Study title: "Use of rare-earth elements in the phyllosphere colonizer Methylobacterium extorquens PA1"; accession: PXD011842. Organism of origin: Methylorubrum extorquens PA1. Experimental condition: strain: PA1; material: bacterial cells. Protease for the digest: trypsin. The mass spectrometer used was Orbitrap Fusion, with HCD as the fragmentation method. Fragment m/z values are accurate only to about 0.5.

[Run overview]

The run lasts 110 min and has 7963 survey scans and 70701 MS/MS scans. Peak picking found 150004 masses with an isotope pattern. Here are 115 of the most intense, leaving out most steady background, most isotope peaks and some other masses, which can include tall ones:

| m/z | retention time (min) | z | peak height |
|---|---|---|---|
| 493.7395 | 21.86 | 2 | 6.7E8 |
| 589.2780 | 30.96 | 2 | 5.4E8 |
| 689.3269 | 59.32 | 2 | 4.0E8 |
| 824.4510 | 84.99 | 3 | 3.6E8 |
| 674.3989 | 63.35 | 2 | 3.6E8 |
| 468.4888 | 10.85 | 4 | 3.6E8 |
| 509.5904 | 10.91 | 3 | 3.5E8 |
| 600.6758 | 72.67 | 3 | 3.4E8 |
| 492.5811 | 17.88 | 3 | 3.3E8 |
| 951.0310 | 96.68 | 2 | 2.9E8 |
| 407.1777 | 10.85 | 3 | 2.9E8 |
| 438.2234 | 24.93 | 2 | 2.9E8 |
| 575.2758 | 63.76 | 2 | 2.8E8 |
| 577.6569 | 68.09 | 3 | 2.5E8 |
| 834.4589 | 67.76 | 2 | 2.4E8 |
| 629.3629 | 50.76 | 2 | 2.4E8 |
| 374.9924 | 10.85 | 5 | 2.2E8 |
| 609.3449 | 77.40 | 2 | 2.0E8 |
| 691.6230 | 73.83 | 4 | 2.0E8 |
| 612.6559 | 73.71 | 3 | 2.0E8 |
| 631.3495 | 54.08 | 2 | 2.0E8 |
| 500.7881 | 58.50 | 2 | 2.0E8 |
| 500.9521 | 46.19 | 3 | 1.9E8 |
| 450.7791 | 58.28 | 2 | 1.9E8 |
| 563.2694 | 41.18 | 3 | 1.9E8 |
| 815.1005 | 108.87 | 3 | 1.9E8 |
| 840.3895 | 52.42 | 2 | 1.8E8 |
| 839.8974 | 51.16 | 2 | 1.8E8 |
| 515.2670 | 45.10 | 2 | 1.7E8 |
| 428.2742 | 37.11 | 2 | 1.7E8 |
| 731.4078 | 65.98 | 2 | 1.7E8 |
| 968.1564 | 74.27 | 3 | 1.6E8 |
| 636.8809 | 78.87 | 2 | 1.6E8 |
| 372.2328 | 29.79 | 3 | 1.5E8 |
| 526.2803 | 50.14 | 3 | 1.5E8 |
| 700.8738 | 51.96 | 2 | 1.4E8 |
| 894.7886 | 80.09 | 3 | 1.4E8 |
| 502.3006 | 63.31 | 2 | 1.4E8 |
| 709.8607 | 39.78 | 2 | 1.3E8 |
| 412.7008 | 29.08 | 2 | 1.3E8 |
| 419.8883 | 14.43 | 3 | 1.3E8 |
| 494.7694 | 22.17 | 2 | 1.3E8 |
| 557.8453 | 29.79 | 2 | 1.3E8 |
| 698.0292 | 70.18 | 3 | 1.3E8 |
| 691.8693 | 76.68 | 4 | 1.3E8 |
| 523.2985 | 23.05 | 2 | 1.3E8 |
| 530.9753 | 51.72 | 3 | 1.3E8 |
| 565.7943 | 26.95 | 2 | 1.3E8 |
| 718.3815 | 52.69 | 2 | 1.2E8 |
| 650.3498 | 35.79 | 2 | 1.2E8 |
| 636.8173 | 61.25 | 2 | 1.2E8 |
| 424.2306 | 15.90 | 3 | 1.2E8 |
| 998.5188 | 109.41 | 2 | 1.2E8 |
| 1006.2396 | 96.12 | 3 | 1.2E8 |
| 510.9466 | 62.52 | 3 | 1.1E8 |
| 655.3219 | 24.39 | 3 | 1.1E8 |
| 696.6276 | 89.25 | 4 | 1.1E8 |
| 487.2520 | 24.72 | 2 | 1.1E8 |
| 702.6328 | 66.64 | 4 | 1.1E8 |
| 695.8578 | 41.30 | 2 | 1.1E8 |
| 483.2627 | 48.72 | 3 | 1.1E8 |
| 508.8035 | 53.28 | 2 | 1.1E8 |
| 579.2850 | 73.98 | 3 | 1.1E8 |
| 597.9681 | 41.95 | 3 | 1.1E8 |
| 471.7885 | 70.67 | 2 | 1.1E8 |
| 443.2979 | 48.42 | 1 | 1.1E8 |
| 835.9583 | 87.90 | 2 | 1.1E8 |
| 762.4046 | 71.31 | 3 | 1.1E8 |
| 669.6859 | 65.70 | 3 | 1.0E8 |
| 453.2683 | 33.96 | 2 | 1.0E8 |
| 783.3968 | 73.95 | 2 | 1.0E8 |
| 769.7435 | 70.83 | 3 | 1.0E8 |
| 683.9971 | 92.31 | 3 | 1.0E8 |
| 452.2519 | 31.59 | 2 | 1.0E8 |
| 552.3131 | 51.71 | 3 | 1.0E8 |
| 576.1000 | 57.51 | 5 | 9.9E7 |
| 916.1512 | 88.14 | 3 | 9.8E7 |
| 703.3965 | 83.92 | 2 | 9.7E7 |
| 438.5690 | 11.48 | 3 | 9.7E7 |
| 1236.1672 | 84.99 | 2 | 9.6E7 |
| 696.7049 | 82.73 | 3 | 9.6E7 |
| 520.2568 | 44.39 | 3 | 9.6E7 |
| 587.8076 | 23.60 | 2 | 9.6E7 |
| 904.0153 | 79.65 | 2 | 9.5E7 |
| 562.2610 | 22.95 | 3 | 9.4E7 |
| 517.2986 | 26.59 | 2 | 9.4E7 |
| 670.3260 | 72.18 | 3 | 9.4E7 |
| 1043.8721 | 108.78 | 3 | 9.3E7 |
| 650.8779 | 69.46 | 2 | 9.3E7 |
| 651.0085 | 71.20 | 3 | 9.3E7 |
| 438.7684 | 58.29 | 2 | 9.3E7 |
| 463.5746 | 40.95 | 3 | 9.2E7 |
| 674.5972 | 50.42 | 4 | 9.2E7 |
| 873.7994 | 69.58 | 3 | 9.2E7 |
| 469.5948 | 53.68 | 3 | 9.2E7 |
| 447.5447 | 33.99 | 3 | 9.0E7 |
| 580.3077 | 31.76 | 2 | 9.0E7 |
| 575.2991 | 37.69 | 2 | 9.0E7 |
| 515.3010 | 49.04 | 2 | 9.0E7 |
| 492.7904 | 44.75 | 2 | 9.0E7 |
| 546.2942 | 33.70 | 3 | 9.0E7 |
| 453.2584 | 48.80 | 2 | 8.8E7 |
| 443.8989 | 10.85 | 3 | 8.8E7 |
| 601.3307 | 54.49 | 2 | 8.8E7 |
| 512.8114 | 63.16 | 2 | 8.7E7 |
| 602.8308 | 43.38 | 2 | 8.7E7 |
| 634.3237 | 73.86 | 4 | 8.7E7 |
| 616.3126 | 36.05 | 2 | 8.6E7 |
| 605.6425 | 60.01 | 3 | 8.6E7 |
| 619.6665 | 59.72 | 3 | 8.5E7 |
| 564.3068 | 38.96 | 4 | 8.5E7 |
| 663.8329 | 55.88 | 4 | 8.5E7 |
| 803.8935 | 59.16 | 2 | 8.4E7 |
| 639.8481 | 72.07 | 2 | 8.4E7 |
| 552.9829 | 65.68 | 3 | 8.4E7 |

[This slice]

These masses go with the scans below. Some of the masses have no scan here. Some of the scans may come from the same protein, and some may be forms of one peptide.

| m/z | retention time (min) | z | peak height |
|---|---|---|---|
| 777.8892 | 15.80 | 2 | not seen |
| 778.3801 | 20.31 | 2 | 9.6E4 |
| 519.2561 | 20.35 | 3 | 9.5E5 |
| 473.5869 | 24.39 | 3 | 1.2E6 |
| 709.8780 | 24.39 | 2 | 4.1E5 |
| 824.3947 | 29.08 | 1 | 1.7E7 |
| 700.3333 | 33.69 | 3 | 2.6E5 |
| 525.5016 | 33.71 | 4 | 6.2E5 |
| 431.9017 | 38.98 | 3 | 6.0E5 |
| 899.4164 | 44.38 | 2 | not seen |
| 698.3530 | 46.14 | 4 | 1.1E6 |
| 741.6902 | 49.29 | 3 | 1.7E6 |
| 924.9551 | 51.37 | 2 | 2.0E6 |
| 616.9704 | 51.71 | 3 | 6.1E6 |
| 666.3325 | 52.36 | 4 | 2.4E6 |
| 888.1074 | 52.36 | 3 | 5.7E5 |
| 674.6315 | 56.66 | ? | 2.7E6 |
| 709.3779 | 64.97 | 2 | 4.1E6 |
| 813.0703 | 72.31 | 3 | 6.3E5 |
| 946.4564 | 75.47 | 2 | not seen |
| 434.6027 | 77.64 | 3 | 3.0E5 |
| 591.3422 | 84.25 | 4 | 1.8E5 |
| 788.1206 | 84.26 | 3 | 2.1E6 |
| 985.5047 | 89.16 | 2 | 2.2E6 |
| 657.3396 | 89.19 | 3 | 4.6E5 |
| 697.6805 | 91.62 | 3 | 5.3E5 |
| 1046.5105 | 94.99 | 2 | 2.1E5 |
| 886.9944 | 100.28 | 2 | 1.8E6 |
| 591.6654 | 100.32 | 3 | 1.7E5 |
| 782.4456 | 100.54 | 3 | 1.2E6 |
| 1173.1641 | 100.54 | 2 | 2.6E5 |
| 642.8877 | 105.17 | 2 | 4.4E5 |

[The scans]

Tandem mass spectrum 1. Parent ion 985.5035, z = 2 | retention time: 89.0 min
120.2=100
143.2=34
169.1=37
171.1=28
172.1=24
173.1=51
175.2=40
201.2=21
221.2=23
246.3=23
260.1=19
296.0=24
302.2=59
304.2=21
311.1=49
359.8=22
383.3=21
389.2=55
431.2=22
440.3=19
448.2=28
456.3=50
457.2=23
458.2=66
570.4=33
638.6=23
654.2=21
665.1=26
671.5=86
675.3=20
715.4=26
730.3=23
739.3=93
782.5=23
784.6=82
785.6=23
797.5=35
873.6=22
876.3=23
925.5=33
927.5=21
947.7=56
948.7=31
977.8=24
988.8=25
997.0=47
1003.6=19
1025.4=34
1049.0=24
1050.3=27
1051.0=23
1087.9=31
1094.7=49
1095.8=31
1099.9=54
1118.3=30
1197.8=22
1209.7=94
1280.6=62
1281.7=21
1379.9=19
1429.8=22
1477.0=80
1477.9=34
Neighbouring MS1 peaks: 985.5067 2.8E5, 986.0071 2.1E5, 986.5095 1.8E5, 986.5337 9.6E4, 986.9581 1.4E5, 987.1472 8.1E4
Rank 1: ATFSSPVADFYLTNPIAR, secure, 99%
Source protein: NADH-quinone oxidoreductase (KEC54_06145, A0AAX3WHX7, Methylorubrum extorquens)
Fragment annotation: 120.2: Imm-F, 173.1: b2, 175.2: y1, 246.3: y2, 302.2: b3-18, 389.2: b4-18, 456.3: y4, 570.4: y5, 671.5: y6, 739.3: y13(2+), 782.5: y14(2+), 784.6: y7, 785.6: y7 iso1, 876.3: b9, 947.7: y8, 948.7: y8 iso1, 1094.7: y9, 1095.8: y9 iso1, 1209.7: y10, 1280.6: y11, 1379.9: y12, 1477.0: y13, 1477.9: y13 iso1

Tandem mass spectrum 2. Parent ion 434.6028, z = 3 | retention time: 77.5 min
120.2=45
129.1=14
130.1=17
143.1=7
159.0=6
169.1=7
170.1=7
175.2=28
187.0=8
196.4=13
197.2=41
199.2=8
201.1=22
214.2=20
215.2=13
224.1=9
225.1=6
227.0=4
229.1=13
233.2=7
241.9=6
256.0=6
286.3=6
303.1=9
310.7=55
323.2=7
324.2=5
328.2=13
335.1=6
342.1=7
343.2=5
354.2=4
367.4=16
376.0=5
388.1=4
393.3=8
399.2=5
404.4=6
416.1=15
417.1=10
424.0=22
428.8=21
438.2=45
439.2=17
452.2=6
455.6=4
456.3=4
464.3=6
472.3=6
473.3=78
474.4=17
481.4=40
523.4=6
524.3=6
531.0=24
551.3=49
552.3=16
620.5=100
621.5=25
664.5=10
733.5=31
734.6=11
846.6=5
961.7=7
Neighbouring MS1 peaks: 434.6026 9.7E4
Rank 1: QIVDLLFGLKR, secure, 99%
Source protein: Putative ABC transporter, ATPase (TK0001_1484, A0A1P8QPS1, Methylorubrum extorquens)
Fragment annotation: 120.2: Imm-F, 175.2: y1, 214.2: a2, 224.1: b2-18, 286.3: y2-17, 303.1: y2, 310.7: y5(2+), 323.2: b3-18, 367.4: y6(2+), 424.0: y7(2+), 428.8: prec-18(3+), 438.2: b4-18, 439.2: b4-18 iso1, 472.3: y8-18(2+), 473.3: y4, 474.4: y4 iso1, 481.4: y8(2+), 531.0: y9(2+), 551.3: b5-18, 552.3: b5-18 iso1, 620.5: y5, 621.5: y5 iso1, 733.5: y6, 734.6: y6 iso1, 846.6: y7, 961.7: y8

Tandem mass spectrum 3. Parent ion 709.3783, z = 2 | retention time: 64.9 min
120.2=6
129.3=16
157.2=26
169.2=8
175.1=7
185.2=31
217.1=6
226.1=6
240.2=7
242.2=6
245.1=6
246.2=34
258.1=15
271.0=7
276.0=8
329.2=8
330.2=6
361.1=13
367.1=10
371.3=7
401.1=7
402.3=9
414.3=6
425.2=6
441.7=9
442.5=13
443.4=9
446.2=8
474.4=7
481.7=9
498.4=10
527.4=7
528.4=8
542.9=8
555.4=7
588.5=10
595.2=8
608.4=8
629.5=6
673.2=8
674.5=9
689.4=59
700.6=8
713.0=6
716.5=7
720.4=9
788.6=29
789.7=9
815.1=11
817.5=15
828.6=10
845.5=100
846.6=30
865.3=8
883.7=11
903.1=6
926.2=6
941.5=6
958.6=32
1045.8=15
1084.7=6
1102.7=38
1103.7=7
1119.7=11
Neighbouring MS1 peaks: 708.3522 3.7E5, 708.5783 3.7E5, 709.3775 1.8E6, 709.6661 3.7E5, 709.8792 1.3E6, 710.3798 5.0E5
Rank 1: ALMGSLGVTNLDAR, secure, 99%
Source protein: a variant or close relative of NADH-quinone oxidoreductase (KEC54_06145, A0AAX3WHX7, Methylorubrum extorquens)
Fragment annotation: 157.2: a2 or y1-18, 175.1: y1, 185.2: b2, 246.2: y2, 361.1: y3, 442.5: b5-18, 474.4: y4, 542.9: y11-18(2+), 555.4: b6-18, 588.5: y5, 689.4: y6, 700.6: prec-18(2+), 788.6: y7, 789.7: y7 iso1, 845.5: y8, 846.6: y8 iso1, 941.5: y9-17, 958.6: y9, 1045.8: y10, 1084.7: y11-18, 1102.7: y11, 1103.7: y11 iso1

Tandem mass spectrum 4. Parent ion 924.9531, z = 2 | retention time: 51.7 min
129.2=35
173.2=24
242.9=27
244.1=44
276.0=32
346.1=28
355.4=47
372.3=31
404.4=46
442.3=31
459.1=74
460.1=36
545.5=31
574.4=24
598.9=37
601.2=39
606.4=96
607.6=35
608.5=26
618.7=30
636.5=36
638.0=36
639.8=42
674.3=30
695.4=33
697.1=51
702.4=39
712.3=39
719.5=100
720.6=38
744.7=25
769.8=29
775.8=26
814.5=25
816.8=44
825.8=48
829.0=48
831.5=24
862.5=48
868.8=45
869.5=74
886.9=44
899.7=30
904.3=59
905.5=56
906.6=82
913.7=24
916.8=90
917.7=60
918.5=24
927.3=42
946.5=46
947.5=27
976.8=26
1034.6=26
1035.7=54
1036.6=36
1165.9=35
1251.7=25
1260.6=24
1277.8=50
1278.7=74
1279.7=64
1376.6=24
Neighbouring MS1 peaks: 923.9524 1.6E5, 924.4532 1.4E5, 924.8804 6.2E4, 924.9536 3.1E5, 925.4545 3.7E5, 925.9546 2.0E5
Rank 1: ISEEINEEWISDKTR, secure, 99%
Source protein: NADH-quinone oxidoreductase (KEC54_06145, A0AAX3WHX7, Methylorubrum extorquens)
Fragment annotation: 173.2: a2, 404.4: y3, 606.4: y5, 607.6: y5 iso1, 719.5: y6, 720.6: y6 iso1, 905.5: y7, 1034.6: y8, 1260.6: y10-17, 1277.8: y10

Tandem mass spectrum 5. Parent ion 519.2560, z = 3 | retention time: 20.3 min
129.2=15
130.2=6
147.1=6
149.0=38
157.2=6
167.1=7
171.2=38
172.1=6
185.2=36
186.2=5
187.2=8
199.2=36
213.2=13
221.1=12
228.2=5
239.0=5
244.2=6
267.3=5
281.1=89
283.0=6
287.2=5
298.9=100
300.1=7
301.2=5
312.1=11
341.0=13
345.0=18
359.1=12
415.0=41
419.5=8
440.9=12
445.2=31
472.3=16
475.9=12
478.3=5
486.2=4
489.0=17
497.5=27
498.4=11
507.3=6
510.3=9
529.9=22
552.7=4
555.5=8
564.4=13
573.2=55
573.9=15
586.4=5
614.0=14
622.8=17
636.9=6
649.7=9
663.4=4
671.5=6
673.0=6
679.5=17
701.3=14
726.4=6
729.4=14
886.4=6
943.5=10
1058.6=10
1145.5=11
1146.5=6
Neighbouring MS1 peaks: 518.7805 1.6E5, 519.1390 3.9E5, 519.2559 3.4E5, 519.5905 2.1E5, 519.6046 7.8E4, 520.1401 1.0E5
Rank 1: VVIVSN(deam)GC(cam)GSHPNSK, secure, 99%
Source protein: PIG-L family deacetylase (KEC54_06950, A0AAX3WK83, Methylorubrum extorquens)
Fragment annotation: 129.2: y1-18, 147.1: y1, 171.2: a2, 199.2: b2, 312.1: b3, 445.2: y4, 472.3: y9(2+), 529.9: y10(2+), 564.4: y11-18(2+) or y5-18, 573.2: y11(2+), 622.8: y12(2+), 679.5: y13(2+), 726.4: y7, 886.4: y8, 943.5: y9, 1058.6: y10, 1145.5: y11, 1146.5: y11 iso1

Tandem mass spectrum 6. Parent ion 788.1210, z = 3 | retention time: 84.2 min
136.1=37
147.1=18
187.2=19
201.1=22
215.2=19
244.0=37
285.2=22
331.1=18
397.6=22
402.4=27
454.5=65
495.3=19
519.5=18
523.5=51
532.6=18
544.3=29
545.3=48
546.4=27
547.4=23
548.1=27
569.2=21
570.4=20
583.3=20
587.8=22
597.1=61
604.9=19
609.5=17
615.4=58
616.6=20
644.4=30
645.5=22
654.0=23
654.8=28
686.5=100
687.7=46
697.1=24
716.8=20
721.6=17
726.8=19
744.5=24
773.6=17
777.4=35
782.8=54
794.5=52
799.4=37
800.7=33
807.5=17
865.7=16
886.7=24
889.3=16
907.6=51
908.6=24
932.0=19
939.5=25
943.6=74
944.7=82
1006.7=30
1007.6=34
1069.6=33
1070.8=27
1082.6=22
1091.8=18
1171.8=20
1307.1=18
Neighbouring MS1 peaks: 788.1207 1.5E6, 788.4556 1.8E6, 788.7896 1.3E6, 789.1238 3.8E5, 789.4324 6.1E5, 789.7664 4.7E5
Rank 1: QAERPLVIVGEGGLGSLAAAAALAK, secure, 99%
Source protein: NADH-quinone oxidoreductase (KEC54_06145, A0AAX3WHX7, Methylorubrum extorquens)
Fragment annotation: 147.1: y1, 402.4: y4, 454.5: b8(2+), 532.6: b10(2+), 544.3: y6, 597.1: b11(2+), 615.4: y7, 616.6: y7 iso1, 654.0: b13(2+), 686.5: y8, 773.6: b16-18(2+), 794.5: b7, 799.4: y9, 865.7: b18-18(2+), 886.7: y10, 907.6: b8, 908.6: b8 iso1, 939.5: y21(2+), 943.6: y11, 1006.7: b9, 1007.6: b22-18(2+)

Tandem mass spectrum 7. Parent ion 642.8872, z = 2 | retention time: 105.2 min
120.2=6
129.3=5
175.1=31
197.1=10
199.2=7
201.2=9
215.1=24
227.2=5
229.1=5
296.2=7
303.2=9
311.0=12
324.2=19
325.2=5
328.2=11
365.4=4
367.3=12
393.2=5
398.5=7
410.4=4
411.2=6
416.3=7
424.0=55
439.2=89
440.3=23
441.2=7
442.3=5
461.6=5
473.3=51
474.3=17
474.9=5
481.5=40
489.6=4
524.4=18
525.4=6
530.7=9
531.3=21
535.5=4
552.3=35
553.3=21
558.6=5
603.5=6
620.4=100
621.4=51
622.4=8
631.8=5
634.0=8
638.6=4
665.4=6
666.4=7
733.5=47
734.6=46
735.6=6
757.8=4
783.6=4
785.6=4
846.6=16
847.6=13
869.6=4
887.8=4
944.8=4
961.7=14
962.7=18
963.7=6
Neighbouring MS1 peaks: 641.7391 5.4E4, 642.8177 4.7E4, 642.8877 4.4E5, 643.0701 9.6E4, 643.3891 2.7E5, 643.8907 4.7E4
Relative to scan 2, the neutral mass is about 17.03 Da lighter. Recurring here: that scan's y5, y5(2+), y6, y6(2+), y7, y7(2+), y8 and y8(2+).
Rank 1: (pyro)-QIVDLLFGLKR, secure, 99%
Source protein: Putative ABC transporter, ATPase (TK0001_1484, A0A1P8QPS1, Methylorubrum extorquens)
Fragment annotation: 120.2: Imm-F, 175.1: y1, 197.1: a2, 296.2: a3, 303.2: y2, 311.0: y5(2+), 324.2: b3, 367.3: y6(2+), 411.2: a4, 416.3: y3, 424.0: y7(2+), 439.2: b4, 440.3: b4 iso1, 473.3: y4, 474.3: y4 iso1, 481.5: y8(2+), 552.3: b5, 620.4: y5, 621.4: y5 iso1, 634.0: prec-18(2+), 665.4: b6, 733.5: y6, 846.6: y7, 869.6: b8, 961.7: y8

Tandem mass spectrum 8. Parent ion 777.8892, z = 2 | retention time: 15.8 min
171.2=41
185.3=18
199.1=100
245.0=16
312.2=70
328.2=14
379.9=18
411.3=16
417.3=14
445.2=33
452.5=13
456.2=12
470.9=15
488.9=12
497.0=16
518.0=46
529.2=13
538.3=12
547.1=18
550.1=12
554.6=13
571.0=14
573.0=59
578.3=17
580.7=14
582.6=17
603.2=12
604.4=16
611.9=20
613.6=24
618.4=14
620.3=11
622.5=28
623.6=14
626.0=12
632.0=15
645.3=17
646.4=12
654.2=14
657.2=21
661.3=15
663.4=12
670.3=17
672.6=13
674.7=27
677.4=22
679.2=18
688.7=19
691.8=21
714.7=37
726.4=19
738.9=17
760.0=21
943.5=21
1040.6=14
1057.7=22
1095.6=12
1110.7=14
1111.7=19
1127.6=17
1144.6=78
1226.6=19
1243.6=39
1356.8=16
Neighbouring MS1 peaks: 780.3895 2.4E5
Against scan 5, the neutral mass is about 0.98 Da lighter. Recurring here: that scan's b2, b3, y4, y7, y9, y11(2+) and y12(2+).
Rank 1: VVIVSNGC(cam)GSHPNSK, secure, 99%
Source protein: PIG-L family deacetylase (KEC54_06950, A0AAX3WK83, Methylorubrum extorquens)
Fragment annotation: 171.2: a2, 199.1: b2, 312.2: b3, 411.3: b4, 445.2: y4, 529.2: y10(2+), 573.0: y11(2+), 622.5: y12(2+), 726.4: y7, 943.5: y9, 1110.7: b11, 1144.6: y11, 1226.6: y12-17, 1243.6: y12, 1356.8: y13

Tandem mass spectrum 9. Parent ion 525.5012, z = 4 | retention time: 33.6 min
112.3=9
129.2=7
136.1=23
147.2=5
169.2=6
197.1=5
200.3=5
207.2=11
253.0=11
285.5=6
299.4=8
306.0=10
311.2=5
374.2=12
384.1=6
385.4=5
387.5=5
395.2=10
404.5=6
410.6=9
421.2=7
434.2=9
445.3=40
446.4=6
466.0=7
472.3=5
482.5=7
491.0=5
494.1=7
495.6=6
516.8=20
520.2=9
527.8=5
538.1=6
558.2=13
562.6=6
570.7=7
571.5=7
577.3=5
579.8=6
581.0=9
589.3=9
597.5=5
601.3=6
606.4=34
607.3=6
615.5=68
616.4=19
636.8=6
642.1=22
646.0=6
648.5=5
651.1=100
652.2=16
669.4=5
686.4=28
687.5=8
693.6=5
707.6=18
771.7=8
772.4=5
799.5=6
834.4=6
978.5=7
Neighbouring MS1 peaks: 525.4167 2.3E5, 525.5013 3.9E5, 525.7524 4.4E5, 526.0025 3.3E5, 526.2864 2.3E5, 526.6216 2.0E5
Rank 1: HDPHC(cam)DHTASAAIAGLAQAR, secure, 99%
Source protein: PIG-L family deacetylase (KEC54_06950, A0AAX3WK83, Methylorubrum extorquens)
Fragment annotation: 253.0: b2, 374.2: y3, 410.6: b11(3+), 445.3: y4, 446.4: y4 iso1, 558.2: y5, 579.8: b10(2+), 606.4: b11-18(2+), 615.5: y6 or b11(2+), 651.1: b12(2+), 686.4: y7, 687.5: y7 iso1, 707.6: b13(2+), 771.7: b15(2+), 799.5: y8

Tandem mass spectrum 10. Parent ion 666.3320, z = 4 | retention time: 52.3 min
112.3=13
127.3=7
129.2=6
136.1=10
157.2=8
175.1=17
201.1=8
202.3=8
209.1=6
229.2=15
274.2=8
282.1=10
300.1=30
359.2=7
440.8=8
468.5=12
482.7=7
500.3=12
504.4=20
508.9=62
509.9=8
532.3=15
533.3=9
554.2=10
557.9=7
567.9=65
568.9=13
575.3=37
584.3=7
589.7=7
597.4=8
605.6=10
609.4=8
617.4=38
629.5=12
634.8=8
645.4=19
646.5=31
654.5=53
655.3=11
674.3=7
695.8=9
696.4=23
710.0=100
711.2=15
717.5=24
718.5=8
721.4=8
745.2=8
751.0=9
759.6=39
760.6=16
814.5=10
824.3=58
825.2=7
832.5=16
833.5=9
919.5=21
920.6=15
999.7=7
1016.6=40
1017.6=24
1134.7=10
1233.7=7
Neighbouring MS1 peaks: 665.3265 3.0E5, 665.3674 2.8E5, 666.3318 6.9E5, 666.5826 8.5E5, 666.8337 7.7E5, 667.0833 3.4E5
Rank 1: AMYAAHPHLAAVGQVEPSDAAATLDR, secure, 99%
Source protein: NADH-quinone oxidoreductase (KEC54_06145, A0AAX3WHX7, Methylorubrum extorquens)
Fragment annotation: 136.1: Imm-Y, 157.2: y1-18, 175.1: y1 or a2, 202.3: y3(2+), 359.2: y7(2+), 504.4: y4, 508.9: y10(2+), 532.3: b10(2+), 567.9: b11(2+), 575.3: y5, 617.4: b12(2+), 645.4: b6, 646.5: y6, 710.0: b14(2+), 717.5: y7, 718.5: y7 iso1, 759.6: b15(2+), 814.5: y8-18, 824.3: b16(2+), 832.5: y8, 833.5: y8 iso1, 919.5: y9, 920.6: y9 iso1, 1016.6: y10, 1017.6: y10 iso1, 1134.7: b11, 1233.7: b12

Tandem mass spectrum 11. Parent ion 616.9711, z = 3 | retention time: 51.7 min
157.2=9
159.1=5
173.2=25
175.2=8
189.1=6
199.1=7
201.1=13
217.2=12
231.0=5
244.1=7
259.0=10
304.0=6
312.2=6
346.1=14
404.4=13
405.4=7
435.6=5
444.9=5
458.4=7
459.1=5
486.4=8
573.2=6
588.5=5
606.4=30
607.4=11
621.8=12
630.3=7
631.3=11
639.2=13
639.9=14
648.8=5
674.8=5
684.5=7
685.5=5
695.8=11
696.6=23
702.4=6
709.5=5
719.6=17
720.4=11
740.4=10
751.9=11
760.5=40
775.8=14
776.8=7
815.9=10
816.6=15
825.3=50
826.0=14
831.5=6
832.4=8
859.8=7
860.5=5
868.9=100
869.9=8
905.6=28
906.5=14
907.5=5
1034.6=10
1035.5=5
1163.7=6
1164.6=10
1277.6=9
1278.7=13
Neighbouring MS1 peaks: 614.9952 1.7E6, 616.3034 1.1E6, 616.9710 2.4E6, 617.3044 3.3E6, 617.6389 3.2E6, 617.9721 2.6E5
The same neutral mass as scan 4, in a different charge state and at about the same time. Recurring here: scan 4's y3, y5, y6, y7, y8 and y10.
Rank 1: ISEEINEEWISDKTR, secure, 99%
Source protein: NADH-quinone oxidoreductase (KEC54_06145, A0AAX3WHX7, Methylorubrum extorquens)
Fragment annotation: 157.2: y1-18, 159.1: Imm-W, 173.2: a2, 175.2: y1, 201.1: b2, 304.0: y5(2+), 312.2: b3-18, 404.4: y3, 459.1: b4, 588.5: y5-18, 606.4: y5, 607.4: y5 iso1, 639.2: y10(2+), 695.8: y11(2+), 702.4: y6-17, 719.6: y6, 760.5: y12(2+), 815.9: y13-18(2+), 825.3: y13(2+), 868.9: y14(2+), 905.6: y7, 906.5: y7 iso1, 1034.6: y8, 1035.5: y8 iso1, 1163.7: y9, 1277.6: y10

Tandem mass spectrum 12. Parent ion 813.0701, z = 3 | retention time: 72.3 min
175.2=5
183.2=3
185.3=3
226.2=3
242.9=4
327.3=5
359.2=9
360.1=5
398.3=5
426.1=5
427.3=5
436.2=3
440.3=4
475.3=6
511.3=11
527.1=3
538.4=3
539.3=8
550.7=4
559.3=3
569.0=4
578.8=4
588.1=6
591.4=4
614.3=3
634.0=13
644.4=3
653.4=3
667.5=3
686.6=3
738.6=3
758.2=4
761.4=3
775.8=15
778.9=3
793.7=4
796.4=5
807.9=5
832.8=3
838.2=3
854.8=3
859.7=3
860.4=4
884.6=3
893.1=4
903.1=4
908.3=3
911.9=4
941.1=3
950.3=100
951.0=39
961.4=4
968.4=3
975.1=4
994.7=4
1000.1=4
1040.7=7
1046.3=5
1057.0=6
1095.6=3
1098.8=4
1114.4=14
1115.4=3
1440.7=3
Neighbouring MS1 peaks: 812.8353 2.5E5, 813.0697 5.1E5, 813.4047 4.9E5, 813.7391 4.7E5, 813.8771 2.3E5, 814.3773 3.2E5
Rank 1: LPDGGVPSEGADAEAAADRIADIAR, probable, 90%
Source protein: PIG-L family deacetylase (KEC54_06950, A0AAX3WK83, Methylorubrum extorquens)
Fragment annotation: 175.2: y1, 183.2: a2, 359.2: y3, 440.3: b5, 511.3: a6, 539.3: b6, 634.0: y19(3+), 775.8: y24(3+), 793.7: y16(2+), 796.4: y7-18, 950.3: y19(2+), 1095.6: b12, 1114.4: y23(2+)

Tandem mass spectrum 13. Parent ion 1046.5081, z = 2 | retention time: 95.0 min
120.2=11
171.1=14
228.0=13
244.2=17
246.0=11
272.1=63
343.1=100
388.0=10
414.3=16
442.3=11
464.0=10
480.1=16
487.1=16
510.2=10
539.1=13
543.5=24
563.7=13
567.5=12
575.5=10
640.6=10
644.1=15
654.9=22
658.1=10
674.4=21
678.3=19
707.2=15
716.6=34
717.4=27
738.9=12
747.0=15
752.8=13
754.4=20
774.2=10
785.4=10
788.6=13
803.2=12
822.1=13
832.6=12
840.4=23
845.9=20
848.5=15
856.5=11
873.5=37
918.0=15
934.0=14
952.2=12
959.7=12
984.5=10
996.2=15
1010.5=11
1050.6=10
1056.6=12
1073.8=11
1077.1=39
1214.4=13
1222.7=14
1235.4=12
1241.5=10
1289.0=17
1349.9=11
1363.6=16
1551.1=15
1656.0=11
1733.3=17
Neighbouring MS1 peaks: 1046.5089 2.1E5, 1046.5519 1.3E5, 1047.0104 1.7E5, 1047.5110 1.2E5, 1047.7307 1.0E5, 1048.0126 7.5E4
Rank 1: DVGAVTDGWNGFGVLN(deam)TAAAR, probable, 90%
Source protein: NADH-quinone oxidoreductase (KEC54_06145, A0AAX3WHX7, Methylorubrum extorquens)
Fragment annotation: 244.2: a3, 272.1: b3, 343.1: b4, 414.3: a5, 442.3: b5, 717.4: y7, 856.5: y9-17, 873.5: y9

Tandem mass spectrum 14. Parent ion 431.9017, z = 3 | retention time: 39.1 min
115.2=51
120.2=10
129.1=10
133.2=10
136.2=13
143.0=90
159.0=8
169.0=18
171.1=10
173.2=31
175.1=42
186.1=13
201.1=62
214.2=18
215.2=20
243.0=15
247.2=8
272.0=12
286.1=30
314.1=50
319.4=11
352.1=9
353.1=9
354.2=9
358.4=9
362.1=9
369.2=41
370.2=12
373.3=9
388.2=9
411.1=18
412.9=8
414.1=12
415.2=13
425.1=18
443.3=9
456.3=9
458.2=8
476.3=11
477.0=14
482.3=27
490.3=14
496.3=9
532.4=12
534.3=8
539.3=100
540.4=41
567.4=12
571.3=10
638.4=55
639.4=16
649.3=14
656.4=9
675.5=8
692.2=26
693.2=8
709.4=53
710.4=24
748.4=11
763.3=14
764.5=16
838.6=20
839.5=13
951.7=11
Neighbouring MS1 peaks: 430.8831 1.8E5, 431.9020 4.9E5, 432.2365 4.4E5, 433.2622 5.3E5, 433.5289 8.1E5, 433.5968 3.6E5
Rank 1: AAAELEAVGLGHR, secure, 99%
Source protein: Putative ABC transporter, ATPase (TK0001_1484, A0A1P8QPS1, Methylorubrum extorquens)
Fragment annotation: 115.2: a2, 143.0: b2, 175.1: y1, 186.1: a3, 214.2: b3, 369.2: y3, 370.2: y3 iso1, 456.3: b5, 476.3: y9(2+), 482.3: y4, 539.3: y5, 540.4: y5 iso1, 638.4: y6, 639.4: y6 iso1, 656.4: b7, 709.4: y7, 710.4: y7 iso1, 838.6: y8, 839.5: y8 iso1

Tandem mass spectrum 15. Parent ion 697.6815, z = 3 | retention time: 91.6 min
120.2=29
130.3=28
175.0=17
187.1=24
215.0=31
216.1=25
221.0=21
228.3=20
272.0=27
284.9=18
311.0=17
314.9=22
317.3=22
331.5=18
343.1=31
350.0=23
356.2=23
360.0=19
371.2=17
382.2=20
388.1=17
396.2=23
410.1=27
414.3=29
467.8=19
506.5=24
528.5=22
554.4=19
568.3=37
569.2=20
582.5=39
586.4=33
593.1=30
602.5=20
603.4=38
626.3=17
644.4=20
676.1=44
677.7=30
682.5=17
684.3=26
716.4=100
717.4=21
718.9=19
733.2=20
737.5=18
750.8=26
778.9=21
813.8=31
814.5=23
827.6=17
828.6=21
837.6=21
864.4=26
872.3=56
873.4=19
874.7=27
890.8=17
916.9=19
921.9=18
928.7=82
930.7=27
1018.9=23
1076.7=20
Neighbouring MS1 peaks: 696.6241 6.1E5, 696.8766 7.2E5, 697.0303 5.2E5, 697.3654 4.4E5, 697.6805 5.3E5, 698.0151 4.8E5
Rank 1: DVGAVTDGWNGFGVLNTAAAR, secure, 99%
Source protein: NADH-quinone oxidoreductase (KEC54_06145, A0AAX3WHX7, Methylorubrum extorquens)
Fragment annotation: 120.2: Imm-F, 175.0: y1, 215.0: b2, 272.0: b3, 317.3: y3, 343.1: b4, 388.1: y4, 603.4: y6, 716.4: y7, 872.3: y9, 873.4: y9 iso1, 1076.7: y11

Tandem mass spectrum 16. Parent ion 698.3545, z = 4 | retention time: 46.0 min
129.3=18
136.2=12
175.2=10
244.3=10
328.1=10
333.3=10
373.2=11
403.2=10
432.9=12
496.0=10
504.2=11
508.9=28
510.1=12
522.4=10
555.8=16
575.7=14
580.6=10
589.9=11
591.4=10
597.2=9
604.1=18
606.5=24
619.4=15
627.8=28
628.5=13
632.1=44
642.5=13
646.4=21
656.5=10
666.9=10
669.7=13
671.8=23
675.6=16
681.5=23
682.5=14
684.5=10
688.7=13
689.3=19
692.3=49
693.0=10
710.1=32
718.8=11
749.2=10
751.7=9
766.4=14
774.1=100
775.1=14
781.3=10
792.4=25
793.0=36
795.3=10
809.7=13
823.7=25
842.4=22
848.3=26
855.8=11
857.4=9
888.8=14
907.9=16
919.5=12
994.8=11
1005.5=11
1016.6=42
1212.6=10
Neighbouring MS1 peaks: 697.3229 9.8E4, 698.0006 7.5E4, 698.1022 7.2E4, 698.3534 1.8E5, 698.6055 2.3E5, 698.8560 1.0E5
Relative to scan 10, the neutral mass is about 128.09 Da heavier. Recurring here: scan 10's y4, y6, y9, y10 and y10(2+). Moved by the same mass, divided by the ion's charge: that scan's b11(2+) to 632.1 (b12(2+) here), b12(2+) to 681.5 (b13(2+) here), b14(2+) to 774.1 (b15(2+) here), b15(2+) to 823.7 (b16(2+) here).
Rank 1: KAMYAAHPHLAAVGQVEPSDAAATLDR, secure, 99%
Source protein: NADH-quinone oxidoreductase (KEC54_06145, A0AAX3WHX7, Methylorubrum extorquens)
Fragment annotation: 136.2: Imm-Y, 175.2: y1, 403.2: y3, 504.2: y4, 508.9: y10(2+), 632.1: b12(2+), 646.4: y6, 681.5: b13(2+), 692.3: b20(3+), 710.1: b14(2+), 774.1: b15(2+), 823.7: b16(2+), 919.5: y9, 1016.6: y10

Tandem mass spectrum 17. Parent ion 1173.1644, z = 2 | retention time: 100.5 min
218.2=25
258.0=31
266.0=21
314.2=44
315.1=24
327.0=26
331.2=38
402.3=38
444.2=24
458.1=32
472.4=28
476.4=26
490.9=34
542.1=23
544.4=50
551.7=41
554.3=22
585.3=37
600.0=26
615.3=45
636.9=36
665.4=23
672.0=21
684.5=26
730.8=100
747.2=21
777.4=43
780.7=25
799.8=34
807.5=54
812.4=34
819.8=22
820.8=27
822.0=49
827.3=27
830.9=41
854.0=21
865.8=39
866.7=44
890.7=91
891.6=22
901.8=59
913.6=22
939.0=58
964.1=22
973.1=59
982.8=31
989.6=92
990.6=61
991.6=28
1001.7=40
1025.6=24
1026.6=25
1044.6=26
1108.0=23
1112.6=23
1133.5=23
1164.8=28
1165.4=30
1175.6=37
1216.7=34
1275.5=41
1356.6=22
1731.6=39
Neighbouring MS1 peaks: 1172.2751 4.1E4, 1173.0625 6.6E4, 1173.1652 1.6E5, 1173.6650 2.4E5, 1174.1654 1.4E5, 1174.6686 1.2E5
Against scan 6, this peptide measures about 17.03 Da lighter. Shared peaks include scan 6's y4, y6 and y7. Shifted by that mass: scan 6's b7 to 777.4, b9 to 989.6.
Rank 1: (pyro)-QAERPLVIVGEGGLGSLAAAAALAK, secure, 99%
Source protein: NADH-quinone oxidoreductase (KEC54_06145, A0AAX3WHX7, Methylorubrum extorquens)
Fragment annotation: 218.2: y2, 331.2: y3, 402.3: y4, 544.4: y6, 615.3: y7, 777.4: b7, 989.6: b9, 990.6: b9 iso1, 1175.6: b11, 1356.6: y16

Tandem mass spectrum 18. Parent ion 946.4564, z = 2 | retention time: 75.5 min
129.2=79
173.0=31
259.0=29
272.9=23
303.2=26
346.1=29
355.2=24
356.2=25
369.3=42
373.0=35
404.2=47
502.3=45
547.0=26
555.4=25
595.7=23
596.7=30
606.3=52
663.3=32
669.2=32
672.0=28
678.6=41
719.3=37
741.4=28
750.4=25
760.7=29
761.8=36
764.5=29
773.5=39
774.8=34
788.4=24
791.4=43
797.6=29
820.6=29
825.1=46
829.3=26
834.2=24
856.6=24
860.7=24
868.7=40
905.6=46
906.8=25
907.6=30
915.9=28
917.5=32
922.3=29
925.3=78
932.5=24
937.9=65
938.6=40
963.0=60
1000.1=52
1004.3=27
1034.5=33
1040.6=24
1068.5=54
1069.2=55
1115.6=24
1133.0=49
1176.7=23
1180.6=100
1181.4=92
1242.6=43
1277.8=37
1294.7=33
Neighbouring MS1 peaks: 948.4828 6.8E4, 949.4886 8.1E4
Against scan 4, this peptide measures about 43.01 Da heavier. Recurring here: scan 4's y3, y5, y6, y7, y8 and y10.
Rank 1: (carb)-ISEEINEEWISDKTR, probable, 85%
Source protein: NADH-quinone oxidoreductase (KEC54_06145, A0AAX3WHX7, Methylorubrum extorquens)
Fragment annotation: 129.2: a1, 259.0: y2-17, 355.2: b3-18, 373.0: b3, 404.2: y3, 502.3: b4, 606.3: y5, 719.3: y6, 760.7: y12(2+), 825.1: y13(2+), 868.7: y14(2+), 905.6: y7, 1034.5: y8, 1277.8: y10

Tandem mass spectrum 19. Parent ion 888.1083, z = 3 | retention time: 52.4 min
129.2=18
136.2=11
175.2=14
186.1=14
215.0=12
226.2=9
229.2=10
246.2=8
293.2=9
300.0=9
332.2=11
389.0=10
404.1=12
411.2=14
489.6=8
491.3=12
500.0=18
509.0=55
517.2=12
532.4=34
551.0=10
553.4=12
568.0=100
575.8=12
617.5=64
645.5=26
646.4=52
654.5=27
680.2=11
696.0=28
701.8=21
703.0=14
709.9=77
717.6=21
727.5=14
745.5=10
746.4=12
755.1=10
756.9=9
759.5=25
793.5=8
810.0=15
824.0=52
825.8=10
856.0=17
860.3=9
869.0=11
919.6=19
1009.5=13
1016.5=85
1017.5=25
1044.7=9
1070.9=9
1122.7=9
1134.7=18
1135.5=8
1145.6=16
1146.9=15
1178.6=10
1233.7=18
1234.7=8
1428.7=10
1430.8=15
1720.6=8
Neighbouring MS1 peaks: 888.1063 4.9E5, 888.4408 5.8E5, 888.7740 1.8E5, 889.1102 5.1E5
The same neutral mass as scan 10, in a different charge state and at about the same time. Recurring here: scan 10's b14(2+), b15(2+), b16(2+), y6, y7, y9, y10 and y10(2+).
Rank 1: AMYAAHPHLAAVGQVEPSDAAATLDR, probable, 90%
Source protein: NADH-quinone oxidoreductase (KEC54_06145, A0AAX3WHX7, Methylorubrum extorquens)
Fragment annotation: 136.2: Imm-Y, 175.2: y1, 509.0: y10(2+), 532.4: b10(2+), 568.0: b11(2+), 617.5: b12(2+), 645.5: b6, 646.4: y6, 709.9: b14(2+), 717.6: y7, 759.5: b15(2+), 824.0: b16(2+), 919.6: y9, 1009.5: b20(2+) or y20(2+), 1016.5: y10, 1017.5: y10 iso1, 1044.7: b21(2+), 1134.7: b11, 1135.5: b11 iso1, 1145.6: y11, 1233.7: b12, 1234.7: b12 iso1

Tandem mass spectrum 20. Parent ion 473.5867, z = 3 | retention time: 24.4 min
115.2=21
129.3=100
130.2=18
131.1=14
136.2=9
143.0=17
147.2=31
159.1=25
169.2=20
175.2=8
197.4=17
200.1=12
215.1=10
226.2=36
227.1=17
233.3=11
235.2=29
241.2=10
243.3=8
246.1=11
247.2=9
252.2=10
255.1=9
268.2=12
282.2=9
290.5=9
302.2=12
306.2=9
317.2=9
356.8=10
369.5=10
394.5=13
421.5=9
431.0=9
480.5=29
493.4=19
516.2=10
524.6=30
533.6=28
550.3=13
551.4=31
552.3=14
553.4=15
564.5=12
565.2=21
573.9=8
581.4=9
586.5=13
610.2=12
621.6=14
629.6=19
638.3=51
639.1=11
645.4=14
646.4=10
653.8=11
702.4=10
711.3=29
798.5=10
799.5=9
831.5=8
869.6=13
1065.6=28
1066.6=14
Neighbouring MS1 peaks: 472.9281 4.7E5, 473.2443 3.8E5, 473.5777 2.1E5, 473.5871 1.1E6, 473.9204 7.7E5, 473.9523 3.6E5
Rank 1: GAPKPVASC(cam)AYAVK, secure, 99%
Source protein: NADH-quinone oxidoreductase (KEC54_06145, A0AAX3WHX7, Methylorubrum extorquens)
Fragment annotation: 129.3: b2 or y1-18, 136.2: Imm-Y, 147.2: y1, 159.1: y3(2+), 226.2: b3, 302.2: b7-18(2+), 317.2: y3, 480.5: y4, 533.6: y10(2+), 550.3: b6, 551.4: y5, 552.3: y5 iso1, 711.3: y6, 798.5: y7, 869.6: y8, 1065.6: y10, 1066.6: y10 iso1

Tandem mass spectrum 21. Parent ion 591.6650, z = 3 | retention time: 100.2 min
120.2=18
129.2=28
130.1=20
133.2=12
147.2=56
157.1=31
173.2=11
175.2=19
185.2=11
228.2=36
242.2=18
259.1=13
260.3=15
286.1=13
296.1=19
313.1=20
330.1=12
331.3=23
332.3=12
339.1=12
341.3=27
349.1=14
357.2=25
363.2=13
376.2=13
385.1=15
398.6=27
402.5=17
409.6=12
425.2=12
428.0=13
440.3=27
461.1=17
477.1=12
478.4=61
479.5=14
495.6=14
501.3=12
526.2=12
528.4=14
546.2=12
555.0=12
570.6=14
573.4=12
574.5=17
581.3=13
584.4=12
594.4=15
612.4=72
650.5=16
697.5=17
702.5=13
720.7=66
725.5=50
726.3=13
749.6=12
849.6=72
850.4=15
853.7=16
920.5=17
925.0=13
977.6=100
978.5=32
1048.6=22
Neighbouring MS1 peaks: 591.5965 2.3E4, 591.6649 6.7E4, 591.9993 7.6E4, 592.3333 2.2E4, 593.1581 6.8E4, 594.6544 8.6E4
Rank 1: VGALVGDLAGAEEIFALK, secure, 99%
Source protein: NADH-quinone oxidoreductase (KEC54_06145, A0AAX3WHX7, Methylorubrum extorquens)
Fragment annotation: 120.2: Imm-F, 129.2: a2 or y1-18, 147.2: y1, 157.1: b2, 228.2: b3, 242.2: y2-18, 260.3: y2, 331.3: y3, 341.3: b4, 440.3: b5, 478.4: y4, 479.5: y4 iso1, 573.4: y5-18, 581.3: y11(2+), 584.4: a7, 594.4: b7-18, 612.4: b7, 697.5: a8, 720.7: y6, 725.5: b8, 726.3: b8 iso1, 849.6: y7, 850.4: y7 iso1, 853.7: b10, 920.5: y8, 977.6: y9, 978.5: y9 iso1, 1048.6: y10

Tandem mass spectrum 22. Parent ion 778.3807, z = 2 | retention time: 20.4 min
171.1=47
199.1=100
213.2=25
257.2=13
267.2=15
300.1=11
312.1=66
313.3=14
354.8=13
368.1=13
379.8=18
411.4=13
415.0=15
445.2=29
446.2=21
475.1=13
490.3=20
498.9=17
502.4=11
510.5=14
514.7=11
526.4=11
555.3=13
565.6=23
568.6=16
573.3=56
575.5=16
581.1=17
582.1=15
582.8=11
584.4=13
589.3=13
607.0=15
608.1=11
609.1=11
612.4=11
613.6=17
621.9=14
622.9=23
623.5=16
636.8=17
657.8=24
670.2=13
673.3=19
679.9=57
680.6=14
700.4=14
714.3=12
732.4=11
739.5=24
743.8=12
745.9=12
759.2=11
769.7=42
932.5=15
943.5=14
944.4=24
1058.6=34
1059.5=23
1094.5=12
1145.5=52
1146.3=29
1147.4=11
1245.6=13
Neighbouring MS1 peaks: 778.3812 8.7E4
Rank 1: VVIVSN(deam)GC(cam)GSHPNSK, uncertain, 40%
Source protein: PIG-L family deacetylase (KEC54_06950, A0AAX3WK83, Methylorubrum extorquens), if the peptide is right
Fragment annotation: 171.1: a2, 199.1: b2, 312.1: b3, 411.4: b4, 445.2: y4, 573.3: y11(2+), 622.9: y12(2+), 769.7: prec-18(2+), 943.5: y9, 1058.6: y10, 1059.5: y10 iso1, 1094.5: b11-17, 1145.5: y11, 1146.3: y11 iso1

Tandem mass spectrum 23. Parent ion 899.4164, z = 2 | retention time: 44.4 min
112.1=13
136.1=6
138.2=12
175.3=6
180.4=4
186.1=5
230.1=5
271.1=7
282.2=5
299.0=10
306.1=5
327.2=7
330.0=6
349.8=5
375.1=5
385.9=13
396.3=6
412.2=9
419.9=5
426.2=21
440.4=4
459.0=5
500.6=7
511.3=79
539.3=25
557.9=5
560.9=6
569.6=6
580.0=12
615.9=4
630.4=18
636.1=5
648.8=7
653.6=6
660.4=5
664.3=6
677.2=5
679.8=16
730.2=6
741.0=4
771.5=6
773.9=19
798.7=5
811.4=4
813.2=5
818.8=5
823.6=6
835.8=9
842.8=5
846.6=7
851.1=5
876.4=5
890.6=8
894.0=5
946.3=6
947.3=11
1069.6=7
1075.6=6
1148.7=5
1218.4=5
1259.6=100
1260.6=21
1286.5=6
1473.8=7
Compared with scan 12, the neutral mass is about 639.37 Da lighter. Recurring here: that scan's b5, b6 and y1. Moved by the same mass, divided by the ion's charge: that scan's y19(2+) to 630.4 (y13(2+) here).
Rank 1: LPDGGVPSEGADAEAAADR, probable, 90%
Source protein: PIG-L family deacetylase (KEC54_06950, A0AAX3WK83, Methylorubrum extorquens)
Fragment annotation: 175.3: y1, 412.2: a5, 440.4: b5, 511.3: a6, 539.3: b6, 630.4: y13(2+), 679.8: y14(2+), 890.6: prec-18(2+), 946.3: y10, 1075.6: y11, 1148.7: b13-18, 1259.6: y13, 1260.6: y13 iso1

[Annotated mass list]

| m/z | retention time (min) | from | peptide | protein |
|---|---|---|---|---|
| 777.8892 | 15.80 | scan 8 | VVIVSNGC(cam)GSHPNSK | PIG-L family deacetylase (A0AAX3WK83) |
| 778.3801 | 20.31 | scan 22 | VVIVSN(deam)GC(cam)GSHPNSK (only a guess) | PIG-L family deacetylase (A0AAX3WK83), if the peptide is right |
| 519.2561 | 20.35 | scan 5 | VVIVSN(deam)GC(cam)GSHPNSK | PIG-L family deacetylase (A0AAX3WK83) |
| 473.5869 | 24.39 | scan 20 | GAPKPVASC(cam)AYAVK | NADH-quinone oxidoreductase (A0AAX3WHX7) |
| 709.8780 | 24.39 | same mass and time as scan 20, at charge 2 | GAPKPVASC(cam)AYAVK | NADH-quinone oxidoreductase (A0AAX3WHX7) |
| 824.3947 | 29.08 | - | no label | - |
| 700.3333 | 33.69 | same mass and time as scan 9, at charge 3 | HDPHC(cam)DHTASAAIAGLAQAR | PIG-L family deacetylase (A0AAX3WK83) |
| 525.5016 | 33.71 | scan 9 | HDPHC(cam)DHTASAAIAGLAQAR | PIG-L family deacetylase (A0AAX3WK83) |
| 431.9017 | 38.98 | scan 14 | AAAELEAVGLGHR | Putative ABC transporter, ATPase (A0A1P8QPS1) |
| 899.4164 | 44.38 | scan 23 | LPDGGVPSEGADAEAAADR | PIG-L family deacetylase (A0AAX3WK83) |
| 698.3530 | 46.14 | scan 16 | KAMYAAHPHLAAVGQVEPSDAAATLDR | NADH-quinone oxidoreductase (A0AAX3WHX7) |
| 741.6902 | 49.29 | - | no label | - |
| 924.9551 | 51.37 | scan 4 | ISEEINEEWISDKTR | NADH-quinone oxidoreductase (A0AAX3WHX7) |
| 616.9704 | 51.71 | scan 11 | ISEEINEEWISDKTR | NADH-quinone oxidoreductase (A0AAX3WHX7) |
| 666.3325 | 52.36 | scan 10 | AMYAAHPHLAAVGQVEPSDAAATLDR | NADH-quinone oxidoreductase (A0AAX3WHX7) |
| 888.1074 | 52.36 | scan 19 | AMYAAHPHLAAVGQVEPSDAAATLDR | NADH-quinone oxidoreductase (A0AAX3WHX7) |
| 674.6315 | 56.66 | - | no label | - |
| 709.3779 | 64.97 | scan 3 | ALMGSLGVTNLDAR | a variant or close relative of NADH-quinone oxidoreductase (A0AAX3WHX7) |
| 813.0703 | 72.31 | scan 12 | LPDGGVPSEGADAEAAADRIADIAR | PIG-L family deacetylase (A0AAX3WK83) |
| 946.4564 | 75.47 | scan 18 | (carb)-ISEEINEEWISDKTR | NADH-quinone oxidoreductase (A0AAX3WHX7) |
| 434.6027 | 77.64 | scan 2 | QIVDLLFGLKR | Putative ABC transporter, ATPase (A0A1P8QPS1) |
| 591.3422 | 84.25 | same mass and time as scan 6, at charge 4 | QAERPLVIVGEGGLGSLAAAAALAK | NADH-quinone oxidoreductase (A0AAX3WHX7) |
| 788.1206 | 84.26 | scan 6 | QAERPLVIVGEGGLGSLAAAAALAK | NADH-quinone oxidoreductase (A0AAX3WHX7) |
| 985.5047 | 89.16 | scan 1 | ATFSSPVADFYLTNPIAR | NADH-quinone oxidoreductase (A0AAX3WHX7) |
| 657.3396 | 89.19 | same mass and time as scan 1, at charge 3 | ATFSSPVADFYLTNPIAR | NADH-quinone oxidoreductase (A0AAX3WHX7) |
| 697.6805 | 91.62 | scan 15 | DVGAVTDGWNGFGVLNTAAAR | NADH-quinone oxidoreductase (A0AAX3WHX7) |
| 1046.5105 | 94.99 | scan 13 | DVGAVTDGWNGFGVLN(deam)TAAAR | NADH-quinone oxidoreductase (A0AAX3WHX7) |
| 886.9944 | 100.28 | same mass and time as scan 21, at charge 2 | VGALVGDLAGAEEIFALK | NADH-quinone oxidoreductase (A0AAX3WHX7) |
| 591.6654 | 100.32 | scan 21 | VGALVGDLAGAEEIFALK | NADH-quinone oxidoreductase (A0AAX3WHX7) |
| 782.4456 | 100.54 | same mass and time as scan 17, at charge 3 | (pyro)-QAERPLVIVGEGGLGSLAAAAALAK | NADH-quinone oxidoreductase (A0AAX3WHX7) |
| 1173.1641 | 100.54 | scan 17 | (pyro)-QAERPLVIVGEGGLGSLAAAAALAK | NADH-quinone oxidoreductase (A0AAX3WHX7) |
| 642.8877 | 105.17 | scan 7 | (pyro)-QIVDLLFGLKR | Putative ABC transporter, ATPase (A0A1P8QPS1) |

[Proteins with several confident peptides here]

- Scans 1, 3, 4, 6, 10, 11, 13, 15, 16, 17, 18, 19, 20 and 21: 9 peptides of NADH-quinone oxidoreductase (KEC54_06145, A0AAX3WHX7, Methylorubrum extorquens) or of its close relatives.
- Scans 2, 7 and 14: 2 peptides of Putative ABC transporter, ATPase (TK0001_1484, A0A1P8QPS1, Methylorubrum extorquens). These scans cover residues 124-136 and 181-191 of its 230 residues.
- Scans 5, 8, 9, 12 and 23: 4 peptides of PIG-L family deacetylase (KEC54_06950, A0AAX3WK83, Methylorubrum extorquens). These scans cover residues 58-72, 106-130 and 143-162 of its 245 residues. Scan 22 may belong here too.